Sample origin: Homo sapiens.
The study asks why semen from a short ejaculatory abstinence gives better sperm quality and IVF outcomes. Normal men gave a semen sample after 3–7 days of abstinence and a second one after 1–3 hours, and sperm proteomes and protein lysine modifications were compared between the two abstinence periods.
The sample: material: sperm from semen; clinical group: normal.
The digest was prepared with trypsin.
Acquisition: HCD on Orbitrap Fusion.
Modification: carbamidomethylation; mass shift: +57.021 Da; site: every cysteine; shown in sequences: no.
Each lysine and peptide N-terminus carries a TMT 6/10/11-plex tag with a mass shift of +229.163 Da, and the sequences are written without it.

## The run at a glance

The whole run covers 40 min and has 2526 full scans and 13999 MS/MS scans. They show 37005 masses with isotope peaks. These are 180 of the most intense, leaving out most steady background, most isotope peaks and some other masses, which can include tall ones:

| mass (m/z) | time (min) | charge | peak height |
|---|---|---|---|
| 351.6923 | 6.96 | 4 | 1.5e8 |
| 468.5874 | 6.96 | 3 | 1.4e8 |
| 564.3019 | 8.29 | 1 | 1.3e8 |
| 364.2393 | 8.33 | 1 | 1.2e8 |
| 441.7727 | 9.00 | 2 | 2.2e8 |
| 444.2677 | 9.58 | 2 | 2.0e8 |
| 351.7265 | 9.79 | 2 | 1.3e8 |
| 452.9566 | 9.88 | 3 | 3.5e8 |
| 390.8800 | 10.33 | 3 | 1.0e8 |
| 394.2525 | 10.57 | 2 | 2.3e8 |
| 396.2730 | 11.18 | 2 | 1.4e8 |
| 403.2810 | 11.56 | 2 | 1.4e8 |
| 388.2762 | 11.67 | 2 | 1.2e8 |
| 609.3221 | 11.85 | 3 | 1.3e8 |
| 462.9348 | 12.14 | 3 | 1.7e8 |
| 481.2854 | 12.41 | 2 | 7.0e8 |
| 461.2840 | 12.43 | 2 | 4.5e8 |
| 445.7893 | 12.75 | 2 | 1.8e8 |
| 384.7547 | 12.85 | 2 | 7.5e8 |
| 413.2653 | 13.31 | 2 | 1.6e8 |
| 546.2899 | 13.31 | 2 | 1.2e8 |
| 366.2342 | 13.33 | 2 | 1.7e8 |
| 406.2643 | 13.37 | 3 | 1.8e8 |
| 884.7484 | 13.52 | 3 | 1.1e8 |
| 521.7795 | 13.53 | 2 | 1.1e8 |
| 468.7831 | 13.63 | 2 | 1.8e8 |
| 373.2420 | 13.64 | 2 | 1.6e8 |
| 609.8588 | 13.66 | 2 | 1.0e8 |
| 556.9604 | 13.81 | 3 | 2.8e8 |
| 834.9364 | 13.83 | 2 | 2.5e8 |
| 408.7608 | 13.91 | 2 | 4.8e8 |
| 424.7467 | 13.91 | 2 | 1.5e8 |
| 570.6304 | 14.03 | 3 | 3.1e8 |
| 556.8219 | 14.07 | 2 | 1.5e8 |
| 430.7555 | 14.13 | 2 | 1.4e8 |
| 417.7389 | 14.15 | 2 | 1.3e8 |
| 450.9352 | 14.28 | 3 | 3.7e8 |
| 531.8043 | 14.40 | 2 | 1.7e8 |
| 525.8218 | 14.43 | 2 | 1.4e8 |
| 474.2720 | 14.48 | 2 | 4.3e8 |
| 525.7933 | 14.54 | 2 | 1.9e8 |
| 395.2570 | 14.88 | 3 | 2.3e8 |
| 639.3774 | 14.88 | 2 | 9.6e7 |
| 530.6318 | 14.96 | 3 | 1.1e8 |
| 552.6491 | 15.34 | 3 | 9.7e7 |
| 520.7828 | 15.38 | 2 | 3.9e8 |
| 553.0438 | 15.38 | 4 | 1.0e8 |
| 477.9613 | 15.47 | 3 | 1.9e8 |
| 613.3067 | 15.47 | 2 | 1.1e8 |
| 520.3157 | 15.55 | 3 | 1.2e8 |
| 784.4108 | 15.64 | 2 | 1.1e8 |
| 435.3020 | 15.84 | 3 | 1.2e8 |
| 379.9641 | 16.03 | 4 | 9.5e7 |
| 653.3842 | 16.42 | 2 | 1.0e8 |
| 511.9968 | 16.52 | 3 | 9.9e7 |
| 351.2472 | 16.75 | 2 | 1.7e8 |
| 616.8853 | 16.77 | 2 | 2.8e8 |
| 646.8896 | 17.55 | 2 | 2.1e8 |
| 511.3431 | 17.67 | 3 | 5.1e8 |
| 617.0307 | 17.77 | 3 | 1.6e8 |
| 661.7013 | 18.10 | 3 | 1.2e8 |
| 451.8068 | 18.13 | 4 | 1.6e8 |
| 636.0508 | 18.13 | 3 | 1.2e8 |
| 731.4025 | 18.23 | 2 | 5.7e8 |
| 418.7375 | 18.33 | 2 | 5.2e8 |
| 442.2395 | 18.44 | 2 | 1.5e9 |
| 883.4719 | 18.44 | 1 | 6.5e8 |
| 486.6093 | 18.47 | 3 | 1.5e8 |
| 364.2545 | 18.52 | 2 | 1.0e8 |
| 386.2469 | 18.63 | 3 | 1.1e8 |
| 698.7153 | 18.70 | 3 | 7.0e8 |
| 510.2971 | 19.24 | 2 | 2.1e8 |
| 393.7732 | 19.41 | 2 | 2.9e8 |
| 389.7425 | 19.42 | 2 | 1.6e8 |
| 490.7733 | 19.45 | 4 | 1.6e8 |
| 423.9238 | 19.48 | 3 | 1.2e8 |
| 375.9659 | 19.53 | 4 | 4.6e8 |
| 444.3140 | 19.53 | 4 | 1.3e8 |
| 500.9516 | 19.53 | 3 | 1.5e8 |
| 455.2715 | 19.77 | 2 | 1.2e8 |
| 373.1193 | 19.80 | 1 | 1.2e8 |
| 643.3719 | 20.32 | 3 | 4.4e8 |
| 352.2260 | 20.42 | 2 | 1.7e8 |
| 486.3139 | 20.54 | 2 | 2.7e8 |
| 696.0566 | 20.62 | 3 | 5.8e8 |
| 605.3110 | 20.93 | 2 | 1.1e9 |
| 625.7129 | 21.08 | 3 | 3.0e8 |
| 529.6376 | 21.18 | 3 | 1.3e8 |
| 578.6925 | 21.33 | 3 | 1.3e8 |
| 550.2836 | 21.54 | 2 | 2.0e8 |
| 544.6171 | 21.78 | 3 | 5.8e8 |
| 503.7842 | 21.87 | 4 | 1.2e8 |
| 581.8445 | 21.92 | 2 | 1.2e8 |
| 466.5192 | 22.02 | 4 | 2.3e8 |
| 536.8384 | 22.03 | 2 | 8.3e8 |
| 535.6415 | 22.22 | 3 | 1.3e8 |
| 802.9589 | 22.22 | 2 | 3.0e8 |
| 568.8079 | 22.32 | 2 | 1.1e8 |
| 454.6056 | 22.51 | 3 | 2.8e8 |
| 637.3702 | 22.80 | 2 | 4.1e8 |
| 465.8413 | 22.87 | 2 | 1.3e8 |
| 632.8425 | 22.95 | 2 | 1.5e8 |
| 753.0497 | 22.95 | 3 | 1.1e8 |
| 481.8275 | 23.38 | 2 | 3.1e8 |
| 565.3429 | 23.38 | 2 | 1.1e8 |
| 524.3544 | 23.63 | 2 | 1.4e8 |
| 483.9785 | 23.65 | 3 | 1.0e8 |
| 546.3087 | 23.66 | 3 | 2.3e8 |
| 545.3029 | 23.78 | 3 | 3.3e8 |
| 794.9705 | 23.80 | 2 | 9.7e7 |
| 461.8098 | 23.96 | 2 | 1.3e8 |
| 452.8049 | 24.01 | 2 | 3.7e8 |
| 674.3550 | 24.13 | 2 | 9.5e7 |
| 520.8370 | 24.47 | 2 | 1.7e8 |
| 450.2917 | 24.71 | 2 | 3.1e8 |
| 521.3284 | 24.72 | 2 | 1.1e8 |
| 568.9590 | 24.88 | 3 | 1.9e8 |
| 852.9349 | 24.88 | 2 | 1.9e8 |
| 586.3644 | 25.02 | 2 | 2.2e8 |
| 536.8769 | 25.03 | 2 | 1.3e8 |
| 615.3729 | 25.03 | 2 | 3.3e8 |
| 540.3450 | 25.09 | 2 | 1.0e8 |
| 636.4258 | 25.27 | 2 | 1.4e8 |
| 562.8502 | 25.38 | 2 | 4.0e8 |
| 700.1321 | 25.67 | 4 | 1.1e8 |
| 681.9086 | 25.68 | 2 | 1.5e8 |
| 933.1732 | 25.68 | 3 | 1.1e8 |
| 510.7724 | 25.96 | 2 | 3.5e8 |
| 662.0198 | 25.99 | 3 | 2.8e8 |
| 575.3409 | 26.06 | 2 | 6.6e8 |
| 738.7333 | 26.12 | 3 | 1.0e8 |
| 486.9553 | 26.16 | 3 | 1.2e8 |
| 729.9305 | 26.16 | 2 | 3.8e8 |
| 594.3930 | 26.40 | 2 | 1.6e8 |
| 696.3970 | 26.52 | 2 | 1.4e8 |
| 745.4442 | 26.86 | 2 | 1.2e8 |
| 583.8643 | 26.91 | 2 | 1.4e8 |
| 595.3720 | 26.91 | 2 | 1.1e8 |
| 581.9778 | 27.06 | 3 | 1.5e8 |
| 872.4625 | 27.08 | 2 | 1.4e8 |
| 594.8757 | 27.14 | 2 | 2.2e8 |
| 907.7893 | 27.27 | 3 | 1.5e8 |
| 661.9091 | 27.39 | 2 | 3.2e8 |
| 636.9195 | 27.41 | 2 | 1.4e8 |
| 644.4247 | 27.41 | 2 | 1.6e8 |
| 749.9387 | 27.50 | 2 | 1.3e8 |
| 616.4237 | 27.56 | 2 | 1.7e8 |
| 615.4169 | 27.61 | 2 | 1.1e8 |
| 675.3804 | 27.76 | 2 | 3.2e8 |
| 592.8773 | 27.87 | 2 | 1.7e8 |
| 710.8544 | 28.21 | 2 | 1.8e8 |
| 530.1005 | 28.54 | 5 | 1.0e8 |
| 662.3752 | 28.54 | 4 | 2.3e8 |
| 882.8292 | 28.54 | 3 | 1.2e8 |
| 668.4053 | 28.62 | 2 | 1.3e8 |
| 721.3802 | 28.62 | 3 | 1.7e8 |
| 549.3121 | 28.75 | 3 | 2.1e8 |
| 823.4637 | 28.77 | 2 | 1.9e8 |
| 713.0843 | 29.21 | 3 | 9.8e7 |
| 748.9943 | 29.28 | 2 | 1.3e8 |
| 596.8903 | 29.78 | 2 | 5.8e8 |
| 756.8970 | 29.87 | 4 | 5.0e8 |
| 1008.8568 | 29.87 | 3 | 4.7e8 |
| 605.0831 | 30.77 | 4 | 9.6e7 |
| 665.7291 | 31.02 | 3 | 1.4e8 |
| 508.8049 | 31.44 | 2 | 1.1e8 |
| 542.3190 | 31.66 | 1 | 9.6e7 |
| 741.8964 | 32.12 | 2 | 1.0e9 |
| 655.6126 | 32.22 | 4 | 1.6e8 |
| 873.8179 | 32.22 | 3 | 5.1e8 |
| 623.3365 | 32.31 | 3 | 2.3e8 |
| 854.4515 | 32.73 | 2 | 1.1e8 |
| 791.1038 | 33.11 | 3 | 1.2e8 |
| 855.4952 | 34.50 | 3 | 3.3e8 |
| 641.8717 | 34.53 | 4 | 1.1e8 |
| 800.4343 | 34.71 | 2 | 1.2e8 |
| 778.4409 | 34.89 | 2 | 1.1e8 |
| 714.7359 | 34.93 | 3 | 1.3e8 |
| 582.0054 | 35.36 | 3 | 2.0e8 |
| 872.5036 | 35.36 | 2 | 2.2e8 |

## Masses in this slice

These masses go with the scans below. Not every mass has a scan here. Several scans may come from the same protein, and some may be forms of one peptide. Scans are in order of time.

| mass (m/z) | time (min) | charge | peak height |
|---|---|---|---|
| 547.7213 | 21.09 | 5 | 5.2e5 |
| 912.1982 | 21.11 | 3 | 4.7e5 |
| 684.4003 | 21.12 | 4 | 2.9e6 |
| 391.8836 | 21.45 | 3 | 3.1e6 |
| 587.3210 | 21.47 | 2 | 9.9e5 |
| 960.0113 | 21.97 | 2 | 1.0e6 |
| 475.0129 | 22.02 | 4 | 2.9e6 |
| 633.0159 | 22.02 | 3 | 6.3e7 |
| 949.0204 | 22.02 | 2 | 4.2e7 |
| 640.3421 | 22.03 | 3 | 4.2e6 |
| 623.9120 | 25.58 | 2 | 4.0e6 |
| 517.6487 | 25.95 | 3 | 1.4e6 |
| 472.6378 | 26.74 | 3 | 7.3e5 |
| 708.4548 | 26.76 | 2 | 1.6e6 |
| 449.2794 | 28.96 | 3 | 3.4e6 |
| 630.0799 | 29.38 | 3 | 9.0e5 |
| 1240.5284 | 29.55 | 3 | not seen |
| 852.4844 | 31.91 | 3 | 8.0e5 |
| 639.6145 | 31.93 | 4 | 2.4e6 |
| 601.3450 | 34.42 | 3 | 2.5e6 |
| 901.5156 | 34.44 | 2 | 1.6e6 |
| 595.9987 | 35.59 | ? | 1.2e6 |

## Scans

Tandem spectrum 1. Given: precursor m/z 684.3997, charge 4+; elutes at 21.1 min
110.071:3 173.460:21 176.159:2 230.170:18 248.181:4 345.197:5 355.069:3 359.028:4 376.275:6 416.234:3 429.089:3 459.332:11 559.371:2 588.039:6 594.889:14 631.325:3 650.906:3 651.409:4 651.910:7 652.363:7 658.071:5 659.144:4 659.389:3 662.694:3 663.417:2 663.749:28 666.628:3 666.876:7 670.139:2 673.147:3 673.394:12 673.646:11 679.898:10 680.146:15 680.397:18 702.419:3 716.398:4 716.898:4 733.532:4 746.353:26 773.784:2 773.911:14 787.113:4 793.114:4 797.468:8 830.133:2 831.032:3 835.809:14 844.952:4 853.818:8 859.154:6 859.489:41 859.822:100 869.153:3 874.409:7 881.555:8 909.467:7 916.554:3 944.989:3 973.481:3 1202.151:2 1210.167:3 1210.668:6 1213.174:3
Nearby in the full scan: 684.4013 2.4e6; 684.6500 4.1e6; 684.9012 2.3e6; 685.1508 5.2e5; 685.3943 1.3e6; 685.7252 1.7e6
Sequence: DATNDQVTKDAAEAIKK
How sure: almost certain
From: Isocitrate dehydrogenase [NADP] cytoplasmic (IDH1, O75874)
Annotation:
- intact tag, 230.170
- b1, 345.197
- y1, 376.275
- b2, 416.234
- y4(2+), 459.332
- y6(2+), 559.371
- y10(3+), 588.039
- y7(2+), 594.889
- b4, 631.325
- y12(3+), 663.749
- parent-H2O(4+), 679.898
- parent-NH3(4+), 680.146
- parent-NH3(4+) isotope, 680.397
- b9(2+), 716.398
- b9(2+) isotope, 716.898
- y2, 733.532
- b5, 746.353
- y15(3+), 773.784
- b10(2+), 773.911
- b16(3+), 787.113
- y16(3+), 797.468
- y9(2+), 831.032
- b12(2+), 844.952
- b6, 874.409
- y10(2+), 881.555
- b13(2+), 909.467
- b14(2+), 944.989
- b7, 973.481

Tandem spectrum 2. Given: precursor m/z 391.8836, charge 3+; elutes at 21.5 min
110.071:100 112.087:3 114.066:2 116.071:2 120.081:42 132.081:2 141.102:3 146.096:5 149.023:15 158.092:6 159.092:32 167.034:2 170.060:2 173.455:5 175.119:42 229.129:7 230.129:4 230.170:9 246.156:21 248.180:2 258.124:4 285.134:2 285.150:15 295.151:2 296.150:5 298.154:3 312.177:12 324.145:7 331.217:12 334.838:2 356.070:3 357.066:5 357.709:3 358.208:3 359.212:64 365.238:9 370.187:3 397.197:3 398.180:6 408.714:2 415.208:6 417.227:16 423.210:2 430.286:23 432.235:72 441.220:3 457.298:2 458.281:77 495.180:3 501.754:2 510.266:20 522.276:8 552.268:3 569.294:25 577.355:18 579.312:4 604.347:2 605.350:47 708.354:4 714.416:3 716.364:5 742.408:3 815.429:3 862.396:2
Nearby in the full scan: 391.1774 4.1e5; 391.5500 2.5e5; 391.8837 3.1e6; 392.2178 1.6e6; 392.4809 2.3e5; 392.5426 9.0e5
Sequence: EVFHWAR
How sure: almost certain
From: Cytoplasmic dynein 2 heavy chain 1 (DYNC2H1, Q8NCM8)
Annotation:
- immonium H, 110.071
- immonium R-NH3, 112.087
- immonium F, 120.081
- y1-NH3, 158.092
- immonium W, 159.092
- y1, 175.119
- y2-NH3, 229.129
- internal-WA-CO, 230.129
- intact tag, 230.170
- y2, 246.156
- internal-WA, 258.124
- internal-FH, 285.134
- y4(2+), 285.150
- internal-HW-CO, 296.150
- internal-HW, 324.145
- a1, 331.217
- b1, 359.212
- y3-NH3, 415.208
- a2, 430.286
- y3, 432.235
- b2, 458.281
- y4-NH3, 552.268
- y4, 569.294
- a3, 577.355
- b3, 605.350
- a4, 714.416
- y5, 716.364
- b4, 742.408
- y6, 815.429

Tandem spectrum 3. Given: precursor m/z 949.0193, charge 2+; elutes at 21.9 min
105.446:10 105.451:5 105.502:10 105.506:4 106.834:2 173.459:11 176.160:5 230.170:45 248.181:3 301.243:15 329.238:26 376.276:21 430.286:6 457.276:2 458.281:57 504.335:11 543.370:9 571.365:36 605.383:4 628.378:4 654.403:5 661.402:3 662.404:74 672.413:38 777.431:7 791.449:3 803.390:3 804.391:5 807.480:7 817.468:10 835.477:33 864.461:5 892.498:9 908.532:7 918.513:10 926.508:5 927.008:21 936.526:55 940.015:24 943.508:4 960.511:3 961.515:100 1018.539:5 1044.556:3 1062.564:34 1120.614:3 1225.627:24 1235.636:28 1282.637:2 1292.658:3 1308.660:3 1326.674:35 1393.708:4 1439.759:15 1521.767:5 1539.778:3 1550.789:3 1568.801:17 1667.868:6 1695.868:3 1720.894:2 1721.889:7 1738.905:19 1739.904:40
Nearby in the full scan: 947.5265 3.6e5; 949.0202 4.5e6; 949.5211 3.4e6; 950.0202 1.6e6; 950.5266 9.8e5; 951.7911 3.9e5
Sequence: VEITYTPSDGTQK
How sure: almost certain
From: Isocitrate dehydrogenase [NADP] cytoplasmic (IDH1, O75874)
Annotation:
- intact tag, 230.170
- a1, 301.243
- b1, 329.238
- y1, 376.276
- a2, 430.286
- b2, 458.281
- y2, 504.335
- a3, 543.370
- b3, 571.365
- y3, 605.383
- b4-H2O, 654.403
- y4, 662.404
- b4, 672.413
- y5, 777.431
- a5, 807.480
- b5-H2O, 817.468
- b5, 835.477
- y6, 864.461
- a6, 908.532
- b6-H2O, 918.513
- b6, 936.526
- parent-H2O(2+), 940.015
- y7-H2O, 943.508
- y7, 961.515
- y8-H2O, 1044.556
- y8, 1062.564
- b8, 1120.614
- y9, 1225.627
- b9, 1235.636
- b10, 1292.658
- y10-H2O, 1308.660
- y10, 1326.674
- b11, 1393.708
- y11, 1439.759
- b12, 1521.767
- y12-H2O, 1550.789
- y12, 1568.801

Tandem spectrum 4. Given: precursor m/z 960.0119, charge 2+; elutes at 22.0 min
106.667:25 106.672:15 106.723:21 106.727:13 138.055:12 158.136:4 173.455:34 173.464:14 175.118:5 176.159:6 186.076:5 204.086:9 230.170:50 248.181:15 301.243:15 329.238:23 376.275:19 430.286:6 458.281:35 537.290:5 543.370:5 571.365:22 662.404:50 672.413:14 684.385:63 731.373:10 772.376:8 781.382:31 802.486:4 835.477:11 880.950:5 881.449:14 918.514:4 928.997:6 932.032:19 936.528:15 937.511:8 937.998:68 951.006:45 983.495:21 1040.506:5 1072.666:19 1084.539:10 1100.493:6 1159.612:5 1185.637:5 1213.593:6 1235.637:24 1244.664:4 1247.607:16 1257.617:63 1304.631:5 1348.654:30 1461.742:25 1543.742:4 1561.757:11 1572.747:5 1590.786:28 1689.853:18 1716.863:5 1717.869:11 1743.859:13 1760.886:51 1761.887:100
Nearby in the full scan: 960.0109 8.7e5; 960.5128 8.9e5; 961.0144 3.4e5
Against scan 3, this peptide measures about 21.99 Da heavier. Shared peaks include that scan's b1, b2, b3, b4, b5, b6, y1 and y4. Shifted by that mass: that scan's b9 to 1257.617, b12 to 1543.742, y7 to 983.495, y8 to 1084.539, y9 to 1247.607.
Sequence: VEITYTPSDGTQK and a sodium ion in place of a proton (+21.982 Da), position not fixed by the fragments
How sure: highly likely
From: Isocitrate dehydrogenase [NADP] cytoplasmic (IDH1, O75874)
Annotation:
- intact tag, 230.170
- a1, 301.243
- b1, 329.238
- y1, 376.275
- a2, 430.286
- b2, 458.281
- a3, 543.370
- b3, 571.365
- y4, 662.404
- b4, 672.413
- y11(2+), 731.373
- b5, 835.477
- b6-H2O, 918.514
- b6, 936.528
- parent-H2O(2+), 951.006
- y7, 983.495
- y8, 1084.539
- y9, 1247.607
- b9, 1257.617
- y10, 1348.654
- y11, 1461.742
- b12, 1543.742
- y12, 1590.786

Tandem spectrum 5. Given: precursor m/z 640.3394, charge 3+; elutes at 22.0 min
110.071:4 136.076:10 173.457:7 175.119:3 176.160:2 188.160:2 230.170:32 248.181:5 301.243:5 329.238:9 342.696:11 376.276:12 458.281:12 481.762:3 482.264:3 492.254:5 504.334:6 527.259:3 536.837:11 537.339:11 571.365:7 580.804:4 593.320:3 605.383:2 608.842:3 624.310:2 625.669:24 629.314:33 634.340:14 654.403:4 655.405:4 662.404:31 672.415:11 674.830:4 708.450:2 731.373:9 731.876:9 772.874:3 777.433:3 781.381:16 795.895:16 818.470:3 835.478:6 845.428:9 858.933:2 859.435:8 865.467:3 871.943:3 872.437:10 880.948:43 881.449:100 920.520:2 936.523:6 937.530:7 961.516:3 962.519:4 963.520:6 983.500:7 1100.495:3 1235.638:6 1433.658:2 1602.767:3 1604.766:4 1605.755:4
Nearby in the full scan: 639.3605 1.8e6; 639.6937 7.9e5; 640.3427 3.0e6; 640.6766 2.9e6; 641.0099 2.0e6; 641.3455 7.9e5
The same neutral mass as scan 4, in a different charge state and at about the same time. The peaks in common include that scan's b3, b4, b5, b6, y1, y4, y7 and y11(2+).
Sequence: VEITYTPSDGTQK with a sodium ion in place of a proton (+21.982 Da) (unlocalised)
How sure: highly likely
From: Isocitrate dehydrogenase [NADP] cytoplasmic (IDH1, O75874)
Annotation:
- immonium Y, 136.076
- intact tag, 230.170
- a1, 301.243
- b1, 329.238
- y1, 376.276
- b2, 458.281
- y7(2+), 492.254
- y2, 504.334
- b3, 571.365
- y3, 605.383
- y9(2+), 624.310
- parent-H2O(3+), 634.340
- b4-H2O, 654.403
- y4, 662.404
- b4, 672.415
- y10(2+), 674.830
- y11(2+), 731.373
- y11(2+) isotope, 731.876
- y12(2+), 795.895
- b5, 835.478
- b6, 936.523
- b6 isotope, 937.530
- y7, 983.500

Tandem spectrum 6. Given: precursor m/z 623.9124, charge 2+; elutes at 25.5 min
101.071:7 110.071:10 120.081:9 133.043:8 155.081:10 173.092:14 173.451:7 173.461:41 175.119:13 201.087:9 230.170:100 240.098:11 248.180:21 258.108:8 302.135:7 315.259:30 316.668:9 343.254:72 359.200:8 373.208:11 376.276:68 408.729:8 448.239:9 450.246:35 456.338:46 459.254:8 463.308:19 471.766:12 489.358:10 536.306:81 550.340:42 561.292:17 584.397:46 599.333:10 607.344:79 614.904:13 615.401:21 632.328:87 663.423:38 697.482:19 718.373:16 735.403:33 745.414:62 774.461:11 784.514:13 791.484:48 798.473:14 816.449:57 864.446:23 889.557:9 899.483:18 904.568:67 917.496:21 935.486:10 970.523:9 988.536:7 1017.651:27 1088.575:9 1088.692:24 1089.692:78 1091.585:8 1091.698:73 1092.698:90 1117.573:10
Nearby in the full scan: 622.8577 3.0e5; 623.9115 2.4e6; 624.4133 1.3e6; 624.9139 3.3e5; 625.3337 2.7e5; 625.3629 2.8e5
Sequence: LLQLSSK
How sure: almost certain
From: Protein FAM81B (FAM81B, Q96LP2)
Annotation:
- immonium Q, 101.071
- intact tag, 230.170
- a1, 315.259
- b1, 343.254
- y1, 376.276
- b2, 456.338
- y2, 463.308
- y3, 550.340
- b3, 584.397
- parent-H2O(2+), 614.904
- parent-NH3(2+), 615.401
- y4, 663.423
- b4, 697.482
- y5-NH3, 774.461
- b5, 784.514
- y5, 791.484
- y6, 904.568

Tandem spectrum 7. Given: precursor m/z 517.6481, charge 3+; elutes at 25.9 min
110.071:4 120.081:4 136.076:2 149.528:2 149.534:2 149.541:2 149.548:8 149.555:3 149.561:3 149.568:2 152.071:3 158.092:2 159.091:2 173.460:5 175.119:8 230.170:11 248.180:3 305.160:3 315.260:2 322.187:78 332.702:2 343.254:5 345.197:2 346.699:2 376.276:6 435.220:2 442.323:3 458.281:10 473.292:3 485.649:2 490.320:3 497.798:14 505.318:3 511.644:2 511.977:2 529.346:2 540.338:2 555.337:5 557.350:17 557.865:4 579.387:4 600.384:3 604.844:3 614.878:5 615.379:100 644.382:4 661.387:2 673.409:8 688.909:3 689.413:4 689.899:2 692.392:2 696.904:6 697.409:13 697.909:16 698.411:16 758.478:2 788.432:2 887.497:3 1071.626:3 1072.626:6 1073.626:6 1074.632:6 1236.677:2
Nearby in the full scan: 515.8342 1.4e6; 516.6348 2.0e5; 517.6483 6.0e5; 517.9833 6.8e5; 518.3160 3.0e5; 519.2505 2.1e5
Sequence: LVDSIKDFR
How sure: almost certain
From: Cytoplasmic dynein 2 heavy chain 1 (DYNC2H1, Q8NCM8)
Annotation:
- immonium F, 120.081
- y1-NH3, 158.092
- y1, 175.119
- intact tag, 230.170
- y2-NH3, 305.160
- a1, 315.260
- y2, 322.187
- b1, 343.254
- b2, 442.323
- internal-KD, 473.292
- y6(2+), 497.798
- parent-H2O(3+), 511.644
- parent-NH3(3+), 511.977
- b3, 557.350
- b6(2+), 557.865
- y8(2+), 604.844
- b7(2+), 615.379
- b4, 644.382
- internal-DSIK, 673.409
- b8(2+), 688.909
- b8(2+) isotope, 689.413

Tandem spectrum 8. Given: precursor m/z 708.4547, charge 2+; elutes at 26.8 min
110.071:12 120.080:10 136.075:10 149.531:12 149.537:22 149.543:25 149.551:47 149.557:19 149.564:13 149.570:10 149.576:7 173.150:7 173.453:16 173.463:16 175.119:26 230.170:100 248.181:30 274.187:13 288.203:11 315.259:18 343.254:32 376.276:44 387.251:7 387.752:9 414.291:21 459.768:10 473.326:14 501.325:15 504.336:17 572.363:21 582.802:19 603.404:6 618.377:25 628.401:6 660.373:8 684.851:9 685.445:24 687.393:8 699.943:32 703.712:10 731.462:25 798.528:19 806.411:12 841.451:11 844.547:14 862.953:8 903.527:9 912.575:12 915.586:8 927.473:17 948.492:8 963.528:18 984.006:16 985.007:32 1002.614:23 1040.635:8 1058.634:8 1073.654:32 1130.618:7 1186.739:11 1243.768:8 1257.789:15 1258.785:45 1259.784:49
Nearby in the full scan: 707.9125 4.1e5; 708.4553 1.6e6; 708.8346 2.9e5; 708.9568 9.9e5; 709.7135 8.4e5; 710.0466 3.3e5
Sequence: LASALLNQK
How sure: almost certain
From: Cytoplasmic dynein 2 heavy chain 1 (DYNC2H1, Q8NCM8)
Annotation:
- intact tag, 230.170
- a1, 315.259
- b1, 343.254
- y1, 376.276
- b2, 414.291
- a3, 473.326
- b3, 501.325
- y2, 504.336
- b4, 572.363
- y3, 618.377
- b5, 685.445
- parent-NH3(2+), 699.943
- y4, 731.462
- b6, 798.528
- y5, 844.547
- b7, 912.575
- y6, 915.586
- y7, 1002.614
- b8, 1040.635
- y8, 1073.654

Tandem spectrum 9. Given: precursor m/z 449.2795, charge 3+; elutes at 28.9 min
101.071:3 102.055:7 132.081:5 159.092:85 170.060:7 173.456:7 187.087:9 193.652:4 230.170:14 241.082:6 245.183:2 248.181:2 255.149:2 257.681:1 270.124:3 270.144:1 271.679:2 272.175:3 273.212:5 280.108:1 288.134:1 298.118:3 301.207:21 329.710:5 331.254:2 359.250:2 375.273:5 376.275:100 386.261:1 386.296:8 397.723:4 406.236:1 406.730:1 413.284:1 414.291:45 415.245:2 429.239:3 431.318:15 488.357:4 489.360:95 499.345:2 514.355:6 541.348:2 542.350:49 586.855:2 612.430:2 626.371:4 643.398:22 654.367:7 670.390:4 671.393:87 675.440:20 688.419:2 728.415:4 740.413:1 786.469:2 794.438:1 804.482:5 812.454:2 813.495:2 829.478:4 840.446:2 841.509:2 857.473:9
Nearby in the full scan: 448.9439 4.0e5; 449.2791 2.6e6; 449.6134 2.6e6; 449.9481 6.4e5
Sequence: AIQEWLK
How sure: almost certain
From: Triokinase/FMN cyclase (TKFC, Q3LXA3)
Annotation:
- immonium Q, 101.071
- immonium E, 102.055
- immonium W, 159.092
- intact tag, 230.170
- y2(2+), 245.183
- a1, 273.212
- b1, 301.207
- y3-NH3(2+), 329.710
- y1-NH3, 359.250
- y1, 376.275
- a2, 386.296
- b2, 414.291
- y2, 489.360
- a3, 514.355
- b3, 542.350
- a4, 643.398
- b4-NH3, 654.367
- b4, 671.393
- y3, 675.440
- y4-H2O, 786.469
- y4, 804.482
- a5, 829.478
- b5-NH3, 840.446
- b5, 857.473

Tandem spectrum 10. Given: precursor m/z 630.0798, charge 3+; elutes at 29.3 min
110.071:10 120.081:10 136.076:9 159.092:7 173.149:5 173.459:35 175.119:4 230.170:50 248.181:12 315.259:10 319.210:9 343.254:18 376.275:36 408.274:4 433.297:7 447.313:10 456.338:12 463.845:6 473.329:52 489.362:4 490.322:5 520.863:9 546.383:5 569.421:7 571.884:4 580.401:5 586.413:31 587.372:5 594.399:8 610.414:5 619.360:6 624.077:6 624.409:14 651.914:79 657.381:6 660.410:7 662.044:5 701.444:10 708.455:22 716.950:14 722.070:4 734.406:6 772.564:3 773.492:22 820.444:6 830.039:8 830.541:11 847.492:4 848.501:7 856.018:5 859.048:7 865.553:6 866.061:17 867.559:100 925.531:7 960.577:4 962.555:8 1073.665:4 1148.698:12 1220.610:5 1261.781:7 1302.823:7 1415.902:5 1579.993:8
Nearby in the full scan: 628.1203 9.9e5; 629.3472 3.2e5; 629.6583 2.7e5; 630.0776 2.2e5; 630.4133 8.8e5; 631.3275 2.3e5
Sequence: IIIKNFDIPK
How sure: almost certain
From: Prolactin-inducible protein (PIP, P12273)
Annotation:
- immonium F, 120.081
- intact tag, 230.170
- a1, 315.259
- b1, 343.254
- y1, 376.275
- b2, 456.338
- b4(2+), 463.845
- y2, 473.329
- b5(2+), 520.863
- b3, 569.421
- y3, 586.413
- b6(2+), 594.399
- parent-H2O(3+), 624.077
- parent-NH3(3+), 624.409
- b7(2+), 651.914
- y7(2+), 660.410
- y4, 701.444
- b8(2+), 708.455
- y8(2+), 716.950
- internal-KNFD, 734.406
- y9(2+), 773.492
- y5, 848.501
- y6, 962.555
- b7, 1302.823
- b8, 1415.902

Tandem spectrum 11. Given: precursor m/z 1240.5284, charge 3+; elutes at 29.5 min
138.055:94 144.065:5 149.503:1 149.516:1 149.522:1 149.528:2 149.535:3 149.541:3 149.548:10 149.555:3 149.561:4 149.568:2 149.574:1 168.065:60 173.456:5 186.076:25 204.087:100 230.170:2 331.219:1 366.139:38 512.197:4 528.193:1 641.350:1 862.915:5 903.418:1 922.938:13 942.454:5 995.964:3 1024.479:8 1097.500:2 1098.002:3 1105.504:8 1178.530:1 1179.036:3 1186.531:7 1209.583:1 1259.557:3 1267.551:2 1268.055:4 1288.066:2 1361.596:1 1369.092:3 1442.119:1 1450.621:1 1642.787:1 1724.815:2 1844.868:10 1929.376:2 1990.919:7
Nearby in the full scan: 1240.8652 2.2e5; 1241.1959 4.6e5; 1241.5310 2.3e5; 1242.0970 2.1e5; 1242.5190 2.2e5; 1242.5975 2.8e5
Sequence: TFYWDFYTNR plus an N-glycan near 2077 Da; its composition is open, taking the precursor as the M+1 isotope peak
How sure: highly likely
From: Prolactin-inducible protein (PIP, P12273)
Annotation:
- HexNAc fragment oxonium, 138.055
- HexNAc fragment oxonium, 144.065
- HexNAc-2H2O oxonium, 168.065
- HexNAc-H2O oxonium, 186.076
- HexNAc oxonium, 204.087
- intact tag, 230.170
- b1, 331.219
- HexHexNAc oxonium, 366.139
- HexHexNAcFuc oxonium, 512.197
- Hex2HexNAc oxonium, 528.193
- b3, 641.350
- Y1(2+), 922.938
- b5, 942.454
- Y1+Fuc(2+), 995.964
- Y2(2+), 1024.479
- Y2+Fuc(2+), 1097.500
- Y2+Fuc(2+) isotope, 1098.002
- Y3(2+), 1105.504
- Y4(2+), 1186.531
- Y5(2+), 1267.551
- Y5(2+) isotope, 1268.055
- Y1, 1844.868
- Y1+Fuc, 1990.919

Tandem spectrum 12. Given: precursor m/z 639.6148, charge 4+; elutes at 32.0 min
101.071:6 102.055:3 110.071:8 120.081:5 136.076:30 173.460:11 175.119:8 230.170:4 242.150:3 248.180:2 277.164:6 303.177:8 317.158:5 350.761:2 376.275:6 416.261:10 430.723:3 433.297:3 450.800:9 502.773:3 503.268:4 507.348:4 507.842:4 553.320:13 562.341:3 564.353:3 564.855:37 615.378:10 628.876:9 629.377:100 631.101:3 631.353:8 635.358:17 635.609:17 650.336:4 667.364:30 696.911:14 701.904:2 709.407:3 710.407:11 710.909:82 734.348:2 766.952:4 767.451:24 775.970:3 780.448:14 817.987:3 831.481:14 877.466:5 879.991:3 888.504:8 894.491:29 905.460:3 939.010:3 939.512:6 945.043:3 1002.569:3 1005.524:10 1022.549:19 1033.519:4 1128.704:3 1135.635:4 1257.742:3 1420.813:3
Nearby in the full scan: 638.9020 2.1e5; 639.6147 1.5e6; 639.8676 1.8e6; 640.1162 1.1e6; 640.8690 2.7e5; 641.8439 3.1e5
Sequence: KLAELDEYLQNLNHIQR
How sure: almost certain
From: Cytoplasmic dynein 2 heavy chain 1 (DYNC2H1, Q8NCM8)
Annotation:
- immonium Q, 101.071
- immonium E, 102.055
- immonium H, 110.071
- immonium Y, 136.076
- y1, 175.119
- intact tag, 230.170
- internal-LQ, 242.150
- y4(2+), 277.164
- y2, 303.177
- b2(2+), 350.761
- y3, 416.261
- b4(2+), 450.800
- y8-NH3(2+), 503.268
- y4, 553.320
- b6(2+), 564.855
- b7(2+), 629.377
- parent-NH3(4+), 635.358
- parent-NH3(4+) isotope, 635.609
- y5-NH3, 650.336
- y5, 667.364
- b8-H2O(2+), 701.904
- b8(2+), 710.909
- b9(2+), 767.451
- y6, 780.448
- b10(2+), 831.481
- y7-NH3, 877.466
- b11-NH3(2+), 879.991
- b11(2+), 888.504
- y7, 894.491
- b12(2+), 945.043
- y8-NH3, 1005.524
- y8, 1022.549
- b6, 1128.704
- y9, 1135.635
- b7, 1257.742
- b8, 1420.813

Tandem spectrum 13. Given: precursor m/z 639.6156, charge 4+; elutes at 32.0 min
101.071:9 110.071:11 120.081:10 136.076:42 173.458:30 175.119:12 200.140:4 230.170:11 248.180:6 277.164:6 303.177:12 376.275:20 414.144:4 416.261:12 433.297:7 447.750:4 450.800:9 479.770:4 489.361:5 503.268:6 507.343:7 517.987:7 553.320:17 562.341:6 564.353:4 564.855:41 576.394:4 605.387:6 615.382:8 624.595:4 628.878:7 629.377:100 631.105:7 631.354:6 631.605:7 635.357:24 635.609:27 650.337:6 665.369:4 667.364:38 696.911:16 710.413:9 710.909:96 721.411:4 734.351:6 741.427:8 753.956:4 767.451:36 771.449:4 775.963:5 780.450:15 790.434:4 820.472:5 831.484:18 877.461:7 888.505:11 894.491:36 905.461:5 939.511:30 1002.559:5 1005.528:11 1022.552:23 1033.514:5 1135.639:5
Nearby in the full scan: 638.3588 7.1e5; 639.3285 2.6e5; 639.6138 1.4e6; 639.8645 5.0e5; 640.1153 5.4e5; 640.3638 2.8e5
The same precursor as scan 12 and at about the same time. Recurring here: that scan's y3, y4, y4(2+), y5, y6, y7, y8 and y9.
Sequence: KLAELDEYLQNLNHIQR
How sure: almost certain
From: Cytoplasmic dynein 2 heavy chain 1 (DYNC2H1, Q8NCM8)
Annotation:
- immonium Q, 101.071
- immonium H, 110.071
- immonium Y, 136.076
- y1, 175.119
- intact tag, 230.170
- y4(2+), 277.164
- y2, 303.177
- y3, 416.261
- y7(2+), 447.750
- b4(2+), 450.800
- y8-NH3(2+), 503.268
- b5(2+), 507.343
- y4, 553.320
- b6(2+), 564.855
- b7(2+), 629.377
- parent-NH3(4+), 635.357
- parent-NH3(4+) isotope, 635.609
- y5-NH3, 650.337
- y5, 667.364
- b8(2+), 710.909
- b9(2+), 767.451
- y6, 780.450
- b10(2+), 831.484
- y7-NH3, 877.461
- b11(2+), 888.505
- y7, 894.491
- y8-NH3, 1005.528
- y8, 1022.552
- y9, 1135.639

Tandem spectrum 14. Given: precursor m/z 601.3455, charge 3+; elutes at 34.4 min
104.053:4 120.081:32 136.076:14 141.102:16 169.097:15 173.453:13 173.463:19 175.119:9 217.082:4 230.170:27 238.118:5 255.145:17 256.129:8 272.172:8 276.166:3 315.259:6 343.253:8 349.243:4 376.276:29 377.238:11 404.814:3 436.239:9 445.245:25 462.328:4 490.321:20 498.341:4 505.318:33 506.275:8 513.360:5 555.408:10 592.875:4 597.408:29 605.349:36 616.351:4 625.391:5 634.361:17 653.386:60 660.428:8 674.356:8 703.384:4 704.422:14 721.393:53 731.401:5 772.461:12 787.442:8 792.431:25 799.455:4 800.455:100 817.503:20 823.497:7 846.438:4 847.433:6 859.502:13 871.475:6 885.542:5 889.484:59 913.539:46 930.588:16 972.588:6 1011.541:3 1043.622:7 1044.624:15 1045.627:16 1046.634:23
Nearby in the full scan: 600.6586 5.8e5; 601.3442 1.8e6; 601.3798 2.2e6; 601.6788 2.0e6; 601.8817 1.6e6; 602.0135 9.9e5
Sequence: FLYFLPASEEK
How sure: almost certain
From: Cytoplasmic dynein 2 heavy chain 1 (DYNC2H1, Q8NCM8)
Annotation:
- immonium F, 120.081
- immonium Y, 136.076
- internal-PA-CO, 141.102
- internal-PA, 169.097
- internal-SE, 217.082
- intact tag, 230.170
- internal-PAS-H2O, 238.118
- internal-PAS, 256.129
- a1, 349.243
- y1, 376.276
- b1, 377.238
- y6-H2O(2+), 436.239
- y6(2+), 445.245
- a2, 462.328
- b2, 490.321
- y2, 505.318
- y3-H2O, 616.351
- a3, 625.391
- y3, 634.361
- b3, 653.386
- y4-H2O, 703.384
- y4, 721.393
- a4, 772.461
- y5, 792.431
- b4, 800.455
- y6-H2O, 871.475
- a5, 885.542
- y6, 889.484
- b5, 913.539
Likely co-fragmented peptide: IFDVLLPR/2 at m/z 601.38, with y1 175.119, y2 272.172, y4 498.341, y5 597.408, b3 605.349, b4 704.422, b5 817.503, y7 859.502, b6 930.588

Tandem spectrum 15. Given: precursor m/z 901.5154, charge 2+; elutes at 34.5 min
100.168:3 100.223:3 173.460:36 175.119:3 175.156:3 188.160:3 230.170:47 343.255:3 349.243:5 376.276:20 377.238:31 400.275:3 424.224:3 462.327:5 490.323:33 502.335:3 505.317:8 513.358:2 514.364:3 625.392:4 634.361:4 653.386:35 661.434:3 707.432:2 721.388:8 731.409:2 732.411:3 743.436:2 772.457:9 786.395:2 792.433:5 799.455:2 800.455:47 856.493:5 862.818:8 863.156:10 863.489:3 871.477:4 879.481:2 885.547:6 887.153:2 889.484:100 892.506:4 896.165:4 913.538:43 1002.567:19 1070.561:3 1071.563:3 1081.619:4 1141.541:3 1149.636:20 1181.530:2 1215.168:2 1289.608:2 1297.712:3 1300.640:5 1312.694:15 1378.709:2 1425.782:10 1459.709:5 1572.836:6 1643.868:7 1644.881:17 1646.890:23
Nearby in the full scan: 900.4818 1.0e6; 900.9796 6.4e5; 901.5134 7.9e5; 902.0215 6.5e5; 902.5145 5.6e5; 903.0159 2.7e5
Same neutral mass as scan 14, in a different charge state and at about the same time. Shared peaks include scan 14's b4, b5, y1, y2, y3, y4, y5 and y6.
Sequence: FLYFLPASEEK
How sure: almost certain
From: Cytoplasmic dynein 2 heavy chain 1 (DYNC2H1, Q8NCM8)
Annotation:
- intact tag, 230.170
- a1, 349.243
- y1, 376.276
- b1, 377.238
- internal-LYF, 424.224
- a2, 462.327
- b2, 490.323
- y2, 505.317
- a3, 625.392
- y3, 634.361
- b3, 653.386
- y4, 721.388
- a4, 772.457
- y5, 792.433
- b4, 800.455
- y6-H2O, 871.477
- a5, 885.547
- y6, 889.484
- parent-H2O(2+), 892.506
- b5, 913.538
- y7, 1002.567
- b7, 1081.619
- y8, 1149.636
- b9, 1297.712
- y9, 1312.694
- y10, 1425.782

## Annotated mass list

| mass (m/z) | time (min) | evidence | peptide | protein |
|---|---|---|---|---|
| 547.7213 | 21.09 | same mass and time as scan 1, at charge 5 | DATNDQVTKDAAEAIKK | IDH1 |
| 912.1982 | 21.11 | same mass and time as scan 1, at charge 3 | DATNDQVTKDAAEAIKK | IDH1 |
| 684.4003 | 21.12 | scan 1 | DATNDQVTKDAAEAIKK | IDH1 |
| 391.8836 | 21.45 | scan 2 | EVFHWAR | DYNC2H1 |
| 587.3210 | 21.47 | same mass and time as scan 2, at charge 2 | EVFHWAR | DYNC2H1 |
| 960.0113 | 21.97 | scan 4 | VEITYTPSDGTQK, carrying a sodium ion in place of a proton (+21.982 Da) at an undetermined site | IDH1 |
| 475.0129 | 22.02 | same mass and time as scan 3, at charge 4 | VEITYTPSDGTQK | IDH1 |
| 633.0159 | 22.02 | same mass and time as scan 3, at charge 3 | VEITYTPSDGTQK | IDH1 |
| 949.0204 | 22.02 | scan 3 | VEITYTPSDGTQK | IDH1 |
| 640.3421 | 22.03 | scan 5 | VEITYTPSDGTQK with a sodium ion in place of a proton (+21.982 Da) (unlocalised) | IDH1 |
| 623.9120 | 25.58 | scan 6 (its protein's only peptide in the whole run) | LLQLSSK | FAM81B (rests on one peptide) |
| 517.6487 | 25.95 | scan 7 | LVDSIKDFR | DYNC2H1 |
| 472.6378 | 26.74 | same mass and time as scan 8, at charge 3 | LASALLNQK | DYNC2H1 |
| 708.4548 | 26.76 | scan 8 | LASALLNQK | DYNC2H1 |
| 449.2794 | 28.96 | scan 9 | AIQEWLK | TKFC |
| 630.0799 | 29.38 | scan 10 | IIIKNFDIPK | PIP |
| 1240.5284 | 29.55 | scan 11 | TFYWDFYTNR, glycosylated (about 2077 Da of glycan, composition uncertain), taking the precursor as the M+1 isotope peak | PIP |
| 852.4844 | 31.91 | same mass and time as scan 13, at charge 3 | KLAELDEYLQNLNHIQR | DYNC2H1 |
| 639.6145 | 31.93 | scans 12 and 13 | KLAELDEYLQNLNHIQR | DYNC2H1 |
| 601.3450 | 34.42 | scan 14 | FLYFLPASEEK | DYNC2H1 |
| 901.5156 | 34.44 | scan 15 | FLYFLPASEEK | DYNC2H1 |
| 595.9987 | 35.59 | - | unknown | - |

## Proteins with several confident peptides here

- Scans 1, 3, 4 and 5: 2 peptides of Isocitrate dehydrogenase [NADP] cytoplasmic (IDH1, O75874). These scans cover residues 50-66 and 152-164 of its 414 residues.
- Scans 2, 7, 8, 12, 13, 14 and 15: 5 peptides of Cytoplasmic dynein 2 heavy chain 1 (DYNC2H1, Q8NCM8). These scans cover residues 344-354, 448-456, 1331-1347, 2211-2217 and 4114-4122 of its 4307 residues.
- Scans 10 and 11: 2 peptides of Prolactin-inducible protein (PIP, P12273). These scans cover residues 35-44 and 97-106 of its 146 residues.